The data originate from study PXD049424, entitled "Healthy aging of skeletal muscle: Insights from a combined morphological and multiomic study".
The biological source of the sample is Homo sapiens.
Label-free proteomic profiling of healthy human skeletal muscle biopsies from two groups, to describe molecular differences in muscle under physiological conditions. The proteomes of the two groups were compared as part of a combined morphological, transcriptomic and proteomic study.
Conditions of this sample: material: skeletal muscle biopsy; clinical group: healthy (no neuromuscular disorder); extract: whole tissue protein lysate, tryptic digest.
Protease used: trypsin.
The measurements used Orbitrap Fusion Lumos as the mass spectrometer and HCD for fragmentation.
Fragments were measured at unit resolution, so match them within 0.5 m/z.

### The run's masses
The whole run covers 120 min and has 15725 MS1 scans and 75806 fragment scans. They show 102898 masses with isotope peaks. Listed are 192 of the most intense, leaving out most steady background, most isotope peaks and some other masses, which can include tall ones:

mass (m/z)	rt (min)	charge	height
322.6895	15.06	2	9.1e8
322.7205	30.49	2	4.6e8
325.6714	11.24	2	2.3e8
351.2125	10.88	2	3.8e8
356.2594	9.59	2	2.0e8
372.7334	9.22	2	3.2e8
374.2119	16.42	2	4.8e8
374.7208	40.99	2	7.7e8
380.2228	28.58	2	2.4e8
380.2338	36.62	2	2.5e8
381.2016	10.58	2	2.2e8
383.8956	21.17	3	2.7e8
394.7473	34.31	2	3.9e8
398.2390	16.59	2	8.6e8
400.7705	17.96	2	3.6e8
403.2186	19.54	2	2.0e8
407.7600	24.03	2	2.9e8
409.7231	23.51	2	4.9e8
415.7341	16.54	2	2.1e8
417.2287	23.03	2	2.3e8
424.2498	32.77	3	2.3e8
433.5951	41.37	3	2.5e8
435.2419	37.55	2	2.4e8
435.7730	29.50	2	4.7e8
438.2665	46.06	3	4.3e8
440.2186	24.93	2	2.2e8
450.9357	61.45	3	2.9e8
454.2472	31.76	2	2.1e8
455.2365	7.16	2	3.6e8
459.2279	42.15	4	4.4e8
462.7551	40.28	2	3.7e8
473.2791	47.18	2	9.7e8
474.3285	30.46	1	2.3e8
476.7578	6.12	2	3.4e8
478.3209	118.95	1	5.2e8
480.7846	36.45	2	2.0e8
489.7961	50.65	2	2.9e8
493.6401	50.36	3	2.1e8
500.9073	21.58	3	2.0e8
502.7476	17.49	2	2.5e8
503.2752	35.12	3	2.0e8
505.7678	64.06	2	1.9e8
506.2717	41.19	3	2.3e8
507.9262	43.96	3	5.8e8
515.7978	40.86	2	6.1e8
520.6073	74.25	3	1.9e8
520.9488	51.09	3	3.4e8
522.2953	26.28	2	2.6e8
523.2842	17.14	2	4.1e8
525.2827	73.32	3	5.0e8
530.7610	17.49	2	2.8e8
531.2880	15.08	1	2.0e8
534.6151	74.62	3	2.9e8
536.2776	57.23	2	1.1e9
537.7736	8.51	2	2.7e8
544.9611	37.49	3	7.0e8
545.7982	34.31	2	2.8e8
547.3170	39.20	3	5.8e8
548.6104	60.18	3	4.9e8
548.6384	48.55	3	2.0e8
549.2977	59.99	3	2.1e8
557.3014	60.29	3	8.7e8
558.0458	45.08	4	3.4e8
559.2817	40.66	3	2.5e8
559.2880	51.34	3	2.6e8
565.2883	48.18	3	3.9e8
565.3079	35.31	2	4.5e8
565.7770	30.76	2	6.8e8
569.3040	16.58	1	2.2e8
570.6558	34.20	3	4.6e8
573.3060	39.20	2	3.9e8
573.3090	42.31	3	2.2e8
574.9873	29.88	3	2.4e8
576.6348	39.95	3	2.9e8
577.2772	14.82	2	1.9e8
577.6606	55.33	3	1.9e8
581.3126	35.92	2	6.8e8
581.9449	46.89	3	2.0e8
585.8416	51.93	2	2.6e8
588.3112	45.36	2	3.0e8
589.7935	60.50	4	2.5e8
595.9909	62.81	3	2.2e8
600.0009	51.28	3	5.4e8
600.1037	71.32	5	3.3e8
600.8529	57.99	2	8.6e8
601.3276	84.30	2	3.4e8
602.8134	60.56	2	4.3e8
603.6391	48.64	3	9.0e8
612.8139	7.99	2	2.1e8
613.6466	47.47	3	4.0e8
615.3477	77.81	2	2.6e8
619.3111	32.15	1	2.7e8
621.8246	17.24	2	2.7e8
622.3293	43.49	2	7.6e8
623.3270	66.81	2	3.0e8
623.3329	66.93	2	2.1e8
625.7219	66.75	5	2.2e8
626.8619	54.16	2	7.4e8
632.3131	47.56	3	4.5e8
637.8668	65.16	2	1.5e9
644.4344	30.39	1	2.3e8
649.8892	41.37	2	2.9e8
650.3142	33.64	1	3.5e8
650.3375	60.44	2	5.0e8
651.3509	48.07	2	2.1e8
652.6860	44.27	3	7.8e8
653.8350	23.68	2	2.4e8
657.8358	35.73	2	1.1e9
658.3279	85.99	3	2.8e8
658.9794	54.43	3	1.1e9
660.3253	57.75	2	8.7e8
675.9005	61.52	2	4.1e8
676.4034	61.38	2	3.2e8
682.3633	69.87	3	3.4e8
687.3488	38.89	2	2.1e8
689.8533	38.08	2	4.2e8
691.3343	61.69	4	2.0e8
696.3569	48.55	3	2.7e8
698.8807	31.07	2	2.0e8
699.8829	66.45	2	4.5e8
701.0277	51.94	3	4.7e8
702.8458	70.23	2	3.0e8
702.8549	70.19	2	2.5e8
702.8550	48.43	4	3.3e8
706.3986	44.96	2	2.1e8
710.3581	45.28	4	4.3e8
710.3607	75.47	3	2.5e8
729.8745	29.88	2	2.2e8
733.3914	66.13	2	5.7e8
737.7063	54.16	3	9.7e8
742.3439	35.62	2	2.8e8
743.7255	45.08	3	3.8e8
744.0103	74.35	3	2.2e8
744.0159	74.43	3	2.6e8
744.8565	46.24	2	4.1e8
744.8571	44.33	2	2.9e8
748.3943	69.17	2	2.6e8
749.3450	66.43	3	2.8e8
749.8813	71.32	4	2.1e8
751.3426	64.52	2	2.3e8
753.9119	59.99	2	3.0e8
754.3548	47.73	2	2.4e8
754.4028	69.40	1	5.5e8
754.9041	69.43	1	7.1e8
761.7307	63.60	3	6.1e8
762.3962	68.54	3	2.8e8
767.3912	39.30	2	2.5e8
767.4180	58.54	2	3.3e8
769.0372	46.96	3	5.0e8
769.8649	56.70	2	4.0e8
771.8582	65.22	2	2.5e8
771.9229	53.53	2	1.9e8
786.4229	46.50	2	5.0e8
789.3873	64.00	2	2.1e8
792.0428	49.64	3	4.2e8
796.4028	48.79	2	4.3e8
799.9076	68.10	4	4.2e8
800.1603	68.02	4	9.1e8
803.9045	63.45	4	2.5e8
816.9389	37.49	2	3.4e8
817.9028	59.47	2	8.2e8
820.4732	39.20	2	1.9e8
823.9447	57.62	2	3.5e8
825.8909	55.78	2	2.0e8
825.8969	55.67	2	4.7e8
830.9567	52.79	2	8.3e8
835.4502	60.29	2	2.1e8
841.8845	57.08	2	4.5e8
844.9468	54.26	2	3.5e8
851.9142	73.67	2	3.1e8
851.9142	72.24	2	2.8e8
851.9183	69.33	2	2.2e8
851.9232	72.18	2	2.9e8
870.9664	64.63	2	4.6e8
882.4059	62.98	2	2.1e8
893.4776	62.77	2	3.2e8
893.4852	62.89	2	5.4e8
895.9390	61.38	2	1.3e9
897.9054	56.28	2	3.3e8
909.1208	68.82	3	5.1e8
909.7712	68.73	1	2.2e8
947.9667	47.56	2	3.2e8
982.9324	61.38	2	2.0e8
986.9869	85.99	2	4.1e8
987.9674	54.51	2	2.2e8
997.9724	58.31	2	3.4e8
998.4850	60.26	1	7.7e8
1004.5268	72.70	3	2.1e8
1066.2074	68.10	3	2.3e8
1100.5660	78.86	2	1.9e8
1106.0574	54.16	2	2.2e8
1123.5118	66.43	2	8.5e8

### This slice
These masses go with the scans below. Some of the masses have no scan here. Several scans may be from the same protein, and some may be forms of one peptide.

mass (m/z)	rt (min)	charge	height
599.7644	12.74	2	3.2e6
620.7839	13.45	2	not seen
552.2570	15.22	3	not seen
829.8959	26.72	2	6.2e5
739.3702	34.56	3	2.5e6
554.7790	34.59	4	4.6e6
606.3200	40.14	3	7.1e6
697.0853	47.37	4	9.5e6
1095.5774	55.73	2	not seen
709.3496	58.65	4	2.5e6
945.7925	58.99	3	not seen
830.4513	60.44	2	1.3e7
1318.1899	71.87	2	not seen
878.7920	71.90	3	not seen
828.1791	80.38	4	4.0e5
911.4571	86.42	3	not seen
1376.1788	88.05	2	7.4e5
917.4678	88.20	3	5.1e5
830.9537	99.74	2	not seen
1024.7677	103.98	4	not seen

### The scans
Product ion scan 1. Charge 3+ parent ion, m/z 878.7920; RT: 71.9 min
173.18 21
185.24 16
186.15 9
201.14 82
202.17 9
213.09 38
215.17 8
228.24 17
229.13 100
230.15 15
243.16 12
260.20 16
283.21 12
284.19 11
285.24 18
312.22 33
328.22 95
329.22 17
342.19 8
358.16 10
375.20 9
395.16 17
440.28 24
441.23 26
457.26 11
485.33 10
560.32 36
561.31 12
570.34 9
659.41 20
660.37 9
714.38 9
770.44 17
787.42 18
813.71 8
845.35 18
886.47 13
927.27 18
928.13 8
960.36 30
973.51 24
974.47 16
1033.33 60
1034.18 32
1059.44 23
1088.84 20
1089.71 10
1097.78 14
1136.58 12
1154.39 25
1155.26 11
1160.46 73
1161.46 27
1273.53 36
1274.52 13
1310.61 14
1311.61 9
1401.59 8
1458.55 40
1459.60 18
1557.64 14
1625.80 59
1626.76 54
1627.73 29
Top hit: DLVIEPDVKPAFSSYSVQVGQDLK, probability 99%
From: Titin (TTN, Q8WZ42)
Ions assigned:
260.20	y2
375.20	y3
560.32	y5
659.41	y6
787.42	y7
886.47	y8
973.51	y9
1136.58	y10
1310.61	y12
1625.80	y15
813.71	y15 2+
927.27	y17 2+
1033.33	y19 2+
1097.78	y20 2+
1154.39	y21 2+
229.13	b2
328.22	b3
441.23	b4
570.34	b5
243.16	y2-NH3
358.16	y3-NH3
485.33	y4-H2O
770.44	y7-NH3
201.14	a2
561.31	y5 M+1
660.37	y6 M+1
974.47	y9 M+1
1311.61	y12 M+1
1626.76	y15 M+1

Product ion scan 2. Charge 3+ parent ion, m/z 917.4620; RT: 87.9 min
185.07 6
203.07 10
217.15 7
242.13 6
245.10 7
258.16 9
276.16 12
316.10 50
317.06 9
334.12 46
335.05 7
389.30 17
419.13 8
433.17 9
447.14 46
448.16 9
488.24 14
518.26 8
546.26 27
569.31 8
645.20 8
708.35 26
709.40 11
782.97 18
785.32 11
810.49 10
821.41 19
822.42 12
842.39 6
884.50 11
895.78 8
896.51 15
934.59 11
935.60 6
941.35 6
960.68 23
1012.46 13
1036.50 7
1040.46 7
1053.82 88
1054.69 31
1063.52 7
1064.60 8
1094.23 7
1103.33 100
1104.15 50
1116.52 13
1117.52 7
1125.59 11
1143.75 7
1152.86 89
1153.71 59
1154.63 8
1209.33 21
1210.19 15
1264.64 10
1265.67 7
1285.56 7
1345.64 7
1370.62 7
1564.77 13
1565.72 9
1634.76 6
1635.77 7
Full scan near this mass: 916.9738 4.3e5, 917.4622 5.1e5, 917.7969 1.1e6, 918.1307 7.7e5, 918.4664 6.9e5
Top hit: DSMIVVWERPASDGGSEILGYVLEK, probability 99%
From: Titin (TTN, Q8WZ42)
Ions assigned:
276.16	y2
389.30	y3
488.24	y4
245.10	y4 2+
708.35	y6
821.41	y7
934.59	y8
1063.52	y9
1264.64	y12
1634.76	y16
960.68	y18 2+
1053.82	y19 2+
1103.33	y20 2+
1152.86	y21 2+
1209.33	y22 2+
203.07	b2
334.12	b3
447.14	b4
546.26	b5
645.20	b6
1116.52	b9
258.16	y2-H2O
1094.23	y20-H2O 2+
1143.75	y21-H2O 2+
185.07	b2-H2O
316.10	b3-H2O
419.13	a4
518.26	a5
448.16	b4 M+1
709.40	y6 M+1
822.42	y7 M+1
935.60	y8 M+1
1117.52	b9 M+1
1635.77	y16 M+1

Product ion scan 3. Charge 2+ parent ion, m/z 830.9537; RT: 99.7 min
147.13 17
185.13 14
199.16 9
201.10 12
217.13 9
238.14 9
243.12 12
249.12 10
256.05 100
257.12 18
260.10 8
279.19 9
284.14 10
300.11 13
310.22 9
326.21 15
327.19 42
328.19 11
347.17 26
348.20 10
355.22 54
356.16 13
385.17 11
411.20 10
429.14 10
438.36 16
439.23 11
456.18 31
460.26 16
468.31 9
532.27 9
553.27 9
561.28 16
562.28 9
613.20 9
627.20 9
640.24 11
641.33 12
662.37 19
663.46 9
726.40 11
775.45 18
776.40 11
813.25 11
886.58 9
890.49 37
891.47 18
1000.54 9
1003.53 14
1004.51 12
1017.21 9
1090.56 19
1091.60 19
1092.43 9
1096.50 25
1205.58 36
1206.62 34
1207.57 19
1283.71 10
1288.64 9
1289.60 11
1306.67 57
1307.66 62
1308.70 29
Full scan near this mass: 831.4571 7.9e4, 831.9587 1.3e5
Top hit: (fo)-INVTDSLDLTTLSIK, probability 85%
From: Titin (TTN, Q8WZ42)
Ions assigned:
147.13	y1
260.10	y2
347.17	y3
460.26	y4
561.28	y5
662.37	y6
775.45	y7
890.49	y8
1003.53	y9
1090.56	y10
1205.58	y11
1306.67	y12
256.05	b2
355.22	b3
456.18	b4
243.12	y2-NH3
1288.64	y12-H2O
1289.60	y12-NH3
238.14	b2-H2O
553.27	b5-H2O
640.24	b6-H2O
641.33	b6-NH3
327.19	a3
356.16	b3 M+1
663.46	y6 M+1
776.40	y7 M+1
891.47	y8 M+1
1206.62	y11 M+1

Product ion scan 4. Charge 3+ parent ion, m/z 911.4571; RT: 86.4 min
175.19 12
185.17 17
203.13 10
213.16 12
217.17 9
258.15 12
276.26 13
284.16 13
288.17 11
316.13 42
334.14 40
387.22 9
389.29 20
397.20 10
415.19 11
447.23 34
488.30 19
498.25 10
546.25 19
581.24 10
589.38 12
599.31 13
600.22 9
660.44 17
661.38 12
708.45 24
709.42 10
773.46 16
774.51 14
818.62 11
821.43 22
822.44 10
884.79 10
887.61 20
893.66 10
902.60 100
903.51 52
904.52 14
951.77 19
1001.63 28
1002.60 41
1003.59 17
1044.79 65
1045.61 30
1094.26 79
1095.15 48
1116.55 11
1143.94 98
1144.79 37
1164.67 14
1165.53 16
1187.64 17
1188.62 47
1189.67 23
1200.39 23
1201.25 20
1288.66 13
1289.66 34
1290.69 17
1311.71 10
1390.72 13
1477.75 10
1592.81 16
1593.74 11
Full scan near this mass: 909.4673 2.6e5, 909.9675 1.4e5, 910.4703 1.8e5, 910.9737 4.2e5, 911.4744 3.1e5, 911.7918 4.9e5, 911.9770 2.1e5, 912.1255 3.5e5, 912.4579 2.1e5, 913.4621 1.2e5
Top hit: DSMIVVWERPASDGGSE(-h2o)ILGYVLEK, probability 40% / DSMIVVWERPASD(-h2o)GGSEILGYVLEK, probability 20% / DSMIVVWERPASDGGS(-h2o)EILGYVLEK, probability 20% / DSMIVVWERPAS(-h2o)DGGSEILGYVLEK, probability 10%
From: Titin (TTN, Q8WZ42)
Ions assigned under the best match:
276.26	y2
389.29	y3
488.30	y4
708.45	y6
821.43	y7
1045.61	y9
1189.67	y11
951.77	y18 2+
1044.79	y19 2+
1094.26	y20 2+
1143.94	y21 2+
1200.39	y22 2+
203.13	b2
334.14	b3
447.23	b4
546.25	b5
1116.55	b9
258.15	y2-H2O
185.17	b2-H2O
316.13	b3-H2O
175.19	a2
709.42	y6 M+1
822.44	y7 M+1

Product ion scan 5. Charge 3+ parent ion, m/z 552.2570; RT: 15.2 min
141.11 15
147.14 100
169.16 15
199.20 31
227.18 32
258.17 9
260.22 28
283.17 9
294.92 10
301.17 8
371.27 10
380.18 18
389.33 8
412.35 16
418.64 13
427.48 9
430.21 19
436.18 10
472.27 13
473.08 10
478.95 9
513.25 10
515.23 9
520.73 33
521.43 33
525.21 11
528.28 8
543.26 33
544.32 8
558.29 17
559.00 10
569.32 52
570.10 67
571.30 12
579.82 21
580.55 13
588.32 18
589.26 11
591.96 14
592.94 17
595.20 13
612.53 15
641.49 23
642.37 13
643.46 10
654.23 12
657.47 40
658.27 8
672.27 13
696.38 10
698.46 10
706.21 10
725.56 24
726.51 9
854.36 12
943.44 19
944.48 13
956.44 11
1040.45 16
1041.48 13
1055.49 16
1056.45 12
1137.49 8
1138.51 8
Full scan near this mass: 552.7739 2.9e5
Top hit: GDKEIEESARC(triox)EIK, probability 90%
From: Titin (TTN, Q8WZ42)
Ions assigned:
147.14	y1
260.22	y2
389.33	y3
696.38	y5
854.36	y7
301.17	b3
430.21	b4
543.26	b5
672.27	b6
558.29	b10 2+
698.46	b12 2+
371.27	y3-H2O
283.17	b3-H2O
525.21	b5-H2O
654.23	b6-H2O
544.32	b5 M+1

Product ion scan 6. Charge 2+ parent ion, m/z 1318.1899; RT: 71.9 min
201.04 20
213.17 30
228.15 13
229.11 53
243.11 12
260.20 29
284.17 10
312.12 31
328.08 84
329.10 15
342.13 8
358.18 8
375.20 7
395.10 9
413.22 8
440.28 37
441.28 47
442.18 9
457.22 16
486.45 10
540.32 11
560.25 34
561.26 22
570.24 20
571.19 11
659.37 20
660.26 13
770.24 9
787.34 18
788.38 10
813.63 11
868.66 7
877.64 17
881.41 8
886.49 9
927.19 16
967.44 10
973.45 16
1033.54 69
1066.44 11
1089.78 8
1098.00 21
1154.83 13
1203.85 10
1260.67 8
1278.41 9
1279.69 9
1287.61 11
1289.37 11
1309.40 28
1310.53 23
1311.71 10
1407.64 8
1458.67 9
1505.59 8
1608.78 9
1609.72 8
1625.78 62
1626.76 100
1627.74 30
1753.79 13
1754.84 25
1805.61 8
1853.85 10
Top hit: DLVIEPDVKPAFSSYSVQVGQDLK selected as M+1, probability 40%
From: Titin (TTN, Q8WZ42), if the peptide is right
Ions assigned:
260.20	y2
375.20	y3
560.25	y5
659.37	y6
787.34	y7
886.49	y8
973.45	y9
1625.78	y15
813.63	y15 2+
1753.79	y16
877.64	y16 2+
927.19	y17 2+
1098.00	y20 2+
1203.85	y22 2+
1260.67	y23 2+
229.11	b2
328.08	b3
441.28	b4
570.24	b5
881.41	b8
243.11	y2-NH3
358.18	y3-NH3
1608.78	y15-NH3
201.04	a2
413.22	a4
442.18	b4 M+1
788.38	y7 M+1
1609.72	y15-NH3 M+1

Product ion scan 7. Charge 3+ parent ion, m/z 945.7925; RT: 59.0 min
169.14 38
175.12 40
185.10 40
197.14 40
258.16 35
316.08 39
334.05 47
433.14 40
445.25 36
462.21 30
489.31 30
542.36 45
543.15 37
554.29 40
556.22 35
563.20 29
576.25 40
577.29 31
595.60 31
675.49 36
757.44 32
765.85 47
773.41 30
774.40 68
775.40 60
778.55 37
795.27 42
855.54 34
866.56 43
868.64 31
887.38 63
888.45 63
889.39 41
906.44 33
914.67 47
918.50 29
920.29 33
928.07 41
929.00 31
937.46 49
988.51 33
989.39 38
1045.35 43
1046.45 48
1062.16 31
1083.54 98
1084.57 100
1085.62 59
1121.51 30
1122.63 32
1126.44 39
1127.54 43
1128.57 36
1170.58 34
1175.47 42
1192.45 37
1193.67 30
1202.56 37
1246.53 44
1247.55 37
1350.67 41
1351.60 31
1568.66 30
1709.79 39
Top hit: DSMVIQWHEPVNN(deam)GGSPVIGYHLER, probability 75% / DSMVIQWHEPVN(deam)NGGSPVIGYHLER, probability 25%
From: Titin (TTN, Q8WZ42)
Ions assigned under the best match:
175.12	y1
554.29	y4
774.40	y6
887.38	y7
1083.54	y9
1170.58	y10
757.44	y14 2+
1709.79	y16
855.54	y16 2+
920.29	y17 2+
988.51	y18 2+
1202.56	y21 2+
334.05	b3
433.14	b4
1126.44	b9
316.08	b3-H2O

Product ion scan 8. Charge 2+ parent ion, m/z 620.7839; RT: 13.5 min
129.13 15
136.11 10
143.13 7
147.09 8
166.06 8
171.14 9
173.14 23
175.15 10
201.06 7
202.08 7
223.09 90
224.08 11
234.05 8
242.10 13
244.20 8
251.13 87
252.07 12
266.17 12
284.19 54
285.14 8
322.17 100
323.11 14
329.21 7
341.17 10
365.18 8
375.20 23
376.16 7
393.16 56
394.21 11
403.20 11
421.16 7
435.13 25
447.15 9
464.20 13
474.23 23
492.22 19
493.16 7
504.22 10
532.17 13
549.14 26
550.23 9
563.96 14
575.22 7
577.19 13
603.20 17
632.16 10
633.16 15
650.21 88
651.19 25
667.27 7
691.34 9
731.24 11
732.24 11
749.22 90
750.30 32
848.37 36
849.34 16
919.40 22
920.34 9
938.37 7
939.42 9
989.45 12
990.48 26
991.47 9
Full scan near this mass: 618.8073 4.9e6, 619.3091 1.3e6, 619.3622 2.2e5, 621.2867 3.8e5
Top hit: SYAAVVTNC(triox)HK, probability 90%
From: Titin (TTN, Q8WZ42)
Ions assigned:
147.09	y1
284.19	y2
435.13	y3
549.14	y4
650.21	y5
749.22	y6
848.37	y7
919.40	y8
990.48	y9
251.13	b2
322.17	b3
393.16	b4
492.22	b5
129.13	y1-H2O
266.17	y2-H2O
532.17	y4-NH3
732.24	y6-NH3
234.05	b2-NH3
474.23	b5-H2O
939.42	b9-H2O
223.09	a2
365.18	a4
464.20	a5
375.20	b4-H2O or y6 2+
136.11	immonium Y
394.21	b4 M+1
493.16	b5 M+1
550.23	y4 M+1
651.19	y5 M+1
750.30	y6 M+1
849.34	y7 M+1
920.34	y8 M+1
991.47	y9 M+1

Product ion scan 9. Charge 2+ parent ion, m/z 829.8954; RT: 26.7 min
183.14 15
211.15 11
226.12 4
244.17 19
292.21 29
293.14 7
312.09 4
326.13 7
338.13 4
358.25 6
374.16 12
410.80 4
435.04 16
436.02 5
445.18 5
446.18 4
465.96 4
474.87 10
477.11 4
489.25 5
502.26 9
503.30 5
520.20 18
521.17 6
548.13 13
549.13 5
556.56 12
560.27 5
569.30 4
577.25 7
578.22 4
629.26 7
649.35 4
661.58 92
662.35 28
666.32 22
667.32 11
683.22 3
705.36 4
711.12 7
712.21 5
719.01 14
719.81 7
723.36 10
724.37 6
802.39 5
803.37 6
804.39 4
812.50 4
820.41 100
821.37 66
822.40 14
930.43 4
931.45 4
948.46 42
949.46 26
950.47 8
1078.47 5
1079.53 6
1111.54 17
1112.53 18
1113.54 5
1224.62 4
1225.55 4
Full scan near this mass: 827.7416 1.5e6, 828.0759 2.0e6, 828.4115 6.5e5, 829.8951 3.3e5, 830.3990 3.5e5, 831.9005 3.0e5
Top hit: AC(triox)DPIYKPGPPNNPK, probability 85%
From: Titin (TTN, Q8WZ42)
Ions assigned:
244.17	y2
358.25	y3
569.30	y5
666.32	y6
723.36	y7
820.41	y8
410.80	y8 2+
948.46	y9
474.87	y9 2+
1111.54	y10
556.56	y10 2+
1224.62	y11
661.58	y12 2+
719.01	y13 2+
338.13	b3
435.04	b4
548.13	b5
711.12	b6
226.12	y2-H2O
649.35	y6-NH3
705.36	y7-H2O
802.39	y8-H2O
803.37	y8-NH3
930.43	y9-H2O
931.45	y9-NH3
520.20	a5
683.22	a6
436.02	b4 M+1
549.13	b5 M+1
667.32	y6 M+1
724.37	y7 M+1
804.39	y8-NH3 M+1
949.46	y9 M+1

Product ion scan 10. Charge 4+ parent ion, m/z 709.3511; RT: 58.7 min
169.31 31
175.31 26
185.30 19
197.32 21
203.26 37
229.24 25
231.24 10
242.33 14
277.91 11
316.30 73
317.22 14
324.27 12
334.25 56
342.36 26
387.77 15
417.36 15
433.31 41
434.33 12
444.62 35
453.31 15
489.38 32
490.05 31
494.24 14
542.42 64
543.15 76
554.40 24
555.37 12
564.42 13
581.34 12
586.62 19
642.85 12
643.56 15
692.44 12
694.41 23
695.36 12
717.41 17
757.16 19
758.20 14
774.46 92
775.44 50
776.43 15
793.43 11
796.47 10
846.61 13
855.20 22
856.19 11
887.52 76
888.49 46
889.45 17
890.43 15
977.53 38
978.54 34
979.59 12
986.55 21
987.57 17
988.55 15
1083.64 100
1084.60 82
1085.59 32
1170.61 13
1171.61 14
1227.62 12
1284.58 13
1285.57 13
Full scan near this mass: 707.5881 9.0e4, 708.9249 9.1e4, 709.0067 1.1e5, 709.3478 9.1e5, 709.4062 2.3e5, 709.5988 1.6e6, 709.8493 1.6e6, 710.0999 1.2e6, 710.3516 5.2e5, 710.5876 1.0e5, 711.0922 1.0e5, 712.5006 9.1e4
Top hit: DSMVIQWHEPVNNGGSPVIGYHLER, probability 99%
From: Titin (TTN, Q8WZ42)
Ions assigned:
175.31	y1
417.36	y3
554.40	y4
277.91	y4 2+
717.41	y5
774.46	y6
387.77	y6 2+
887.52	y7
444.62	y7 2+
986.55	y8
1083.64	y9
542.42	y9 2+
1170.61	y10
1227.62	y11
642.85	y12 2+
757.16	y14 2+
855.20	y16 2+
203.26	b2
334.25	b3
433.31	b4
434.33	b4 M+1
775.44	y6 M+1
888.49	y7 M+1
987.57	y8 M+1
1084.60	y9 M+1

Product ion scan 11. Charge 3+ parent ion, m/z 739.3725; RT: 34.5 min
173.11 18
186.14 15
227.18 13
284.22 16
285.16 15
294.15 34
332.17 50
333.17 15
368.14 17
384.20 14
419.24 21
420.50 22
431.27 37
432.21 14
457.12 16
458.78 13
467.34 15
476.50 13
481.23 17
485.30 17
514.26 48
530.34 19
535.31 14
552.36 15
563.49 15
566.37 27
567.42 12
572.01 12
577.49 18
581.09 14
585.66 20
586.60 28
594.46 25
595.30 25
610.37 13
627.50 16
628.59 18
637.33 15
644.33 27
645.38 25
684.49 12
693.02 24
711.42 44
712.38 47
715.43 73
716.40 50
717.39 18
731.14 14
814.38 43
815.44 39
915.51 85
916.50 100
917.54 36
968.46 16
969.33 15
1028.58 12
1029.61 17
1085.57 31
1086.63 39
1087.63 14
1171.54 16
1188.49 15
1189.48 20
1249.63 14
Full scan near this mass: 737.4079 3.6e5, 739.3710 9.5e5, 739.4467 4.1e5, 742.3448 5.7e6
Top hit: ETHKDDGGQYGITVANVVGQK, probability 99%
From: Titin (TTN, Q8WZ42)
Ions assigned:
332.17	y3
431.27	y4
530.34	y5
644.33	y6
715.43	y7
814.38	y8
915.51	y9
1028.58	y10
1085.57	y11
368.14	b3
968.46	b9
566.37	b10 2+
1188.49	b11
693.02	b13-H2O 2+
432.21	y4 M+1

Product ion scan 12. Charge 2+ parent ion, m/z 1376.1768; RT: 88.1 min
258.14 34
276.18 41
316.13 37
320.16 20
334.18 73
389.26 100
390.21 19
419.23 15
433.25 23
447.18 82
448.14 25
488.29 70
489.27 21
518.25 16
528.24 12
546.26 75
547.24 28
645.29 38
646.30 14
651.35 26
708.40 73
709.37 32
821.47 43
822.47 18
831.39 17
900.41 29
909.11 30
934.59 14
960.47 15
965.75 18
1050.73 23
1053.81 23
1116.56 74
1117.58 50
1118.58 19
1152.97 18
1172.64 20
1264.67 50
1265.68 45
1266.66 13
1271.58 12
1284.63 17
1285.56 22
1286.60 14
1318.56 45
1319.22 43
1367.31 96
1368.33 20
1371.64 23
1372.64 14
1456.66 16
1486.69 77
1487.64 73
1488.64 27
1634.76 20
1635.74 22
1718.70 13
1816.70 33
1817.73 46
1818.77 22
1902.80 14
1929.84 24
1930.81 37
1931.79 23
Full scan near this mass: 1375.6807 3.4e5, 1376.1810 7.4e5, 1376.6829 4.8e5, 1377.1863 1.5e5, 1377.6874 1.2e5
Top hit: unidentified

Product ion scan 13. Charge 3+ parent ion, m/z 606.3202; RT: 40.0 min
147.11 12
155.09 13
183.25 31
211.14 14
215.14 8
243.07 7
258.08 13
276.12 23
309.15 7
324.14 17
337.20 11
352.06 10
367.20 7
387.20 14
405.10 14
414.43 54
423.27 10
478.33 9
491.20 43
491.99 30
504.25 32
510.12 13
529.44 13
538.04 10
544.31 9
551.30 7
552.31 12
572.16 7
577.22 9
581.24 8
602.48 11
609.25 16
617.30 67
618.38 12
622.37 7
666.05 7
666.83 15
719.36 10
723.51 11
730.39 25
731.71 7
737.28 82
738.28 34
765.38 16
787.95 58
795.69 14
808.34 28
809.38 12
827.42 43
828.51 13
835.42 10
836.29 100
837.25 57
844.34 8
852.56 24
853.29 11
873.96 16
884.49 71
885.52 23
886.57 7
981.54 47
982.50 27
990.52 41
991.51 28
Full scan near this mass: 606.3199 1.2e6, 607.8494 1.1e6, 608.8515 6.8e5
Top hit: AGVGEHADVPGPIIVEEK, probability 99%
From: Titin (TTN, Q8WZ42)
Ions assigned:
147.11	y1
276.12	y2
405.10	y3
504.25	y4
617.30	y5
309.15	y5 2+
730.39	y6
827.42	y7
414.43	y7 2+
884.49	y8
981.54	y9
491.20	y9 2+
795.69	y15 2+
551.30	b6
622.37	b7
737.28	b8
990.52	b11
544.31	b12 2+
258.08	y2-H2O
387.20	y3-H2O
719.36	b8-H2O
836.29	b9 or b17 2+
618.38	y5 M+1
738.28	b8 M+1
828.51	y7 M+1
885.52	y8 M+1
982.50	y9 M+1
991.51	b11 M+1

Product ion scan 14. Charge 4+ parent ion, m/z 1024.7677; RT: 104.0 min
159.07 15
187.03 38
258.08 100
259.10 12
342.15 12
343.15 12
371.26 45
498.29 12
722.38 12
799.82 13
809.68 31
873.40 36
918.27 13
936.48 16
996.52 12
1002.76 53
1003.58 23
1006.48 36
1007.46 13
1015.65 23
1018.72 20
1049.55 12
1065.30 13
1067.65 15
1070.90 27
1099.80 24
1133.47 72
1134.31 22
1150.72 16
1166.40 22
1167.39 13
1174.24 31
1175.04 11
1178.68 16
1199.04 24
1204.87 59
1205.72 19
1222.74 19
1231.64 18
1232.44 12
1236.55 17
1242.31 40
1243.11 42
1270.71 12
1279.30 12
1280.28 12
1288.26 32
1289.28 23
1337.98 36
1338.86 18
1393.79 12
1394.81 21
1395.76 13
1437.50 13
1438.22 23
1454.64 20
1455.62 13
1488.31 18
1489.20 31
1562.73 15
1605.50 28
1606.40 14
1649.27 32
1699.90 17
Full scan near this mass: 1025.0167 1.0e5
Top hit: DAAIIDVTSSFTSLVLDNVNRYDSGKYTLTLENSSGTK selected as M+1, probability 80%
From: Titin (TTN, Q8WZ42), if the peptide is right
Ions assigned:
722.38	y7
936.48	y9
1049.55	y10
1150.72	y11
1067.65	y19 2+
1174.24	y21 2+
1231.64	y22 2+
1288.26	y23 2+
1337.98	y24 2+
1438.22	y26 2+
1488.31	y27 2+
1605.50	y29 2+
1070.90	y29 3+
1649.27	y30 2+
1099.80	y30 3+
1133.47	y31 3+
1166.40	y32 3+
1204.87	y33 3+
1242.31	y34 3+
187.03	b2
258.08	b3
371.26	b4
1222.74	y22-H2O 2+
1279.30	y23-H2O 2+
159.07	a2
343.15	a4

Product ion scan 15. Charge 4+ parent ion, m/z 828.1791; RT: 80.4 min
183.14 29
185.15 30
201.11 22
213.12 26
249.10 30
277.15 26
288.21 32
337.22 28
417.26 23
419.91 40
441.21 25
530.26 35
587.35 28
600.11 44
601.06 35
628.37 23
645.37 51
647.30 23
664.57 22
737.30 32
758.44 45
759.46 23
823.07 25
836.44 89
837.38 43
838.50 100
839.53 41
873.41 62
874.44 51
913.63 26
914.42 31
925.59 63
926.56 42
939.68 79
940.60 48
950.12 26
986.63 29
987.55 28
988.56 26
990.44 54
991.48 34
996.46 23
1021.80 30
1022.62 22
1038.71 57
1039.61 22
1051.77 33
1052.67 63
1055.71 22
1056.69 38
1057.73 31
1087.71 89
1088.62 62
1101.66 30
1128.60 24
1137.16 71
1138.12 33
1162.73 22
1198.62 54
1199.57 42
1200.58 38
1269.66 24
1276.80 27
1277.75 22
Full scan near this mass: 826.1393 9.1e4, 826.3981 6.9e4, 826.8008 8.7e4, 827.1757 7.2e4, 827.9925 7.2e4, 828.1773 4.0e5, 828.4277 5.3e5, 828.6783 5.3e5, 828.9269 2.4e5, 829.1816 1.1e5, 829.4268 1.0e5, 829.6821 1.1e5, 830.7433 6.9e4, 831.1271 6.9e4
Against scan 13, this peptide measures about 1492.75 Da heavier. Recurring here: that scan's b8 and b11. Moved by the same mass, divided by the ion's charge: that scan's y5 2+ to 1055.71 (y18 2+ here).
Top hit: AGVGEHADVPGPIIVEEKLEAPDIDLDLELR, probability 90%
From: Titin (TTN, Q8WZ42)
Ions assigned:
288.21	y2
417.26	y3
530.26	y4
645.37	y5
758.44	y6
873.41	y7
986.63	y8
1101.66	y9
1198.62	y10
1269.66	y11
1055.71	y18 2+
737.30	b8
990.44	b11
1056.69	b21 2+
1162.73	b23 2+
1276.80	b25 2+
628.37	y5-NH3
759.46	y6 M+1
991.48	b11 M+1
1199.57	y10 M+1

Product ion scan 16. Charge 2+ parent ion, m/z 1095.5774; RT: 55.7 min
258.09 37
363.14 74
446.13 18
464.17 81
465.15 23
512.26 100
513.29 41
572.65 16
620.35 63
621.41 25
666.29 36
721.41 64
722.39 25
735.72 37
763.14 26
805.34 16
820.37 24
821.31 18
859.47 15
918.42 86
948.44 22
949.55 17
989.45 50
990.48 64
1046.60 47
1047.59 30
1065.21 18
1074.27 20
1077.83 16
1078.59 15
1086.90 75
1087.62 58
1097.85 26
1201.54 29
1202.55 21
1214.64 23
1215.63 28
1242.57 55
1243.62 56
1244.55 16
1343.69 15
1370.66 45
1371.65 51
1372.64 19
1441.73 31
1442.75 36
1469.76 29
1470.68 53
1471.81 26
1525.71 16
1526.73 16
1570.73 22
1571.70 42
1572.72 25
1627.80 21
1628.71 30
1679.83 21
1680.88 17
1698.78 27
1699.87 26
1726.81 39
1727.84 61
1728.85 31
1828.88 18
Top hit: (fo)-VLDRPGPPEGPVQVTGVTSEK, probability 70%
From: Titin (TTN, Q8WZ42), if the peptide is right
Ions assigned:
363.14	y3
464.17	y4
620.35	y6
721.41	y7
820.37	y8
948.44	y9
1201.54	y12
763.14	y15 2+
918.42	y18 2+
512.26	b4
666.29	b6
989.45	b9
1046.60	b10
1242.57	b12
1370.66	b13
1469.76	b14
1570.73	b15
1627.80	b16
1726.81	b17
258.09	y2-H2O
446.13	y4-H2O
1214.64	a12
572.65	y11 2+ or b11 2+
1086.90	precursor-H2O 2+
465.15	y4 M+1
513.29	b4 M+1
621.41	y6 M+1
722.39	y7 M+1
949.55	y9 M+1
1202.55	y12 M+1

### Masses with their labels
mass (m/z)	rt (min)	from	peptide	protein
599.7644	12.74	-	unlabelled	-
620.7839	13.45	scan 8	SYAAVVTNC(triox)HK	TTN
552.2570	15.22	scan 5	GDKEIEESARC(triox)EIK	TTN
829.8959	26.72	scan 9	AC(triox)DPIYKPGPPNNPK	TTN
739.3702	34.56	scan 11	ETHKDDGGQYGITVANVVGQK	TTN
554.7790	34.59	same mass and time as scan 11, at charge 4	ETHKDDGGQYGITVANVVGQK	TTN
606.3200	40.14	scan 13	AGVGEHADVPGPIIVEEK	TTN
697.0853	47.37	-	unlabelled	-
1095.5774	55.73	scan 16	(fo)-VLDRPGPPEGPVQVTGVTSEK (uncertain)	TTN, if the peptide is right
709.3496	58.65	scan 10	DSMVIQWHEPVNNGGSPVIGYHLER	TTN
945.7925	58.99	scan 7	DSMVIQWHEPVNN(deam)GGSPVIGYHLER (site uncertain)	TTN
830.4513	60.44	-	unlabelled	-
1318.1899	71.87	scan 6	DLVIEPDVKPAFSSYSVQVGQDLK selected as M+1 (only a guess)	TTN, if the peptide is right
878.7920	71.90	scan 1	DLVIEPDVKPAFSSYSVQVGQDLK	TTN
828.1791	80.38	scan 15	AGVGEHADVPGPIIVEEKLEAPDIDLDLELR	TTN
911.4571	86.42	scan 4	DSMIVVWERPASDGGSE(-h2o)ILGYVLEK (site uncertain)	TTN
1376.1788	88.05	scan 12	unlabelled	-
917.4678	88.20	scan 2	DSMIVVWERPASDGGSEILGYVLEK	TTN
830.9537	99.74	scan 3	(fo)-INVTDSLDLTTLSIK	TTN
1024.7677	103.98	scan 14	DAAIIDVTSSFTSLVLDNVNRYDSGKYTLTLENSSGTK selected as M+1 (uncertain)	TTN, if the peptide is right

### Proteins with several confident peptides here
- Scans 1, 2, 3, 4, 5, 7, 8, 9, 10, 11, 13 and 15: 10 peptides of Titin (TTN, Q8WZ42). These scans cover residues 23678-23702, 23758-23772, 23846-23876, 24006-24016, 24152-24175, 24203-24238, 24364-24388 and 24589-24602 of its 34350 residues. Scans 6, 14 and 16 may belong here too.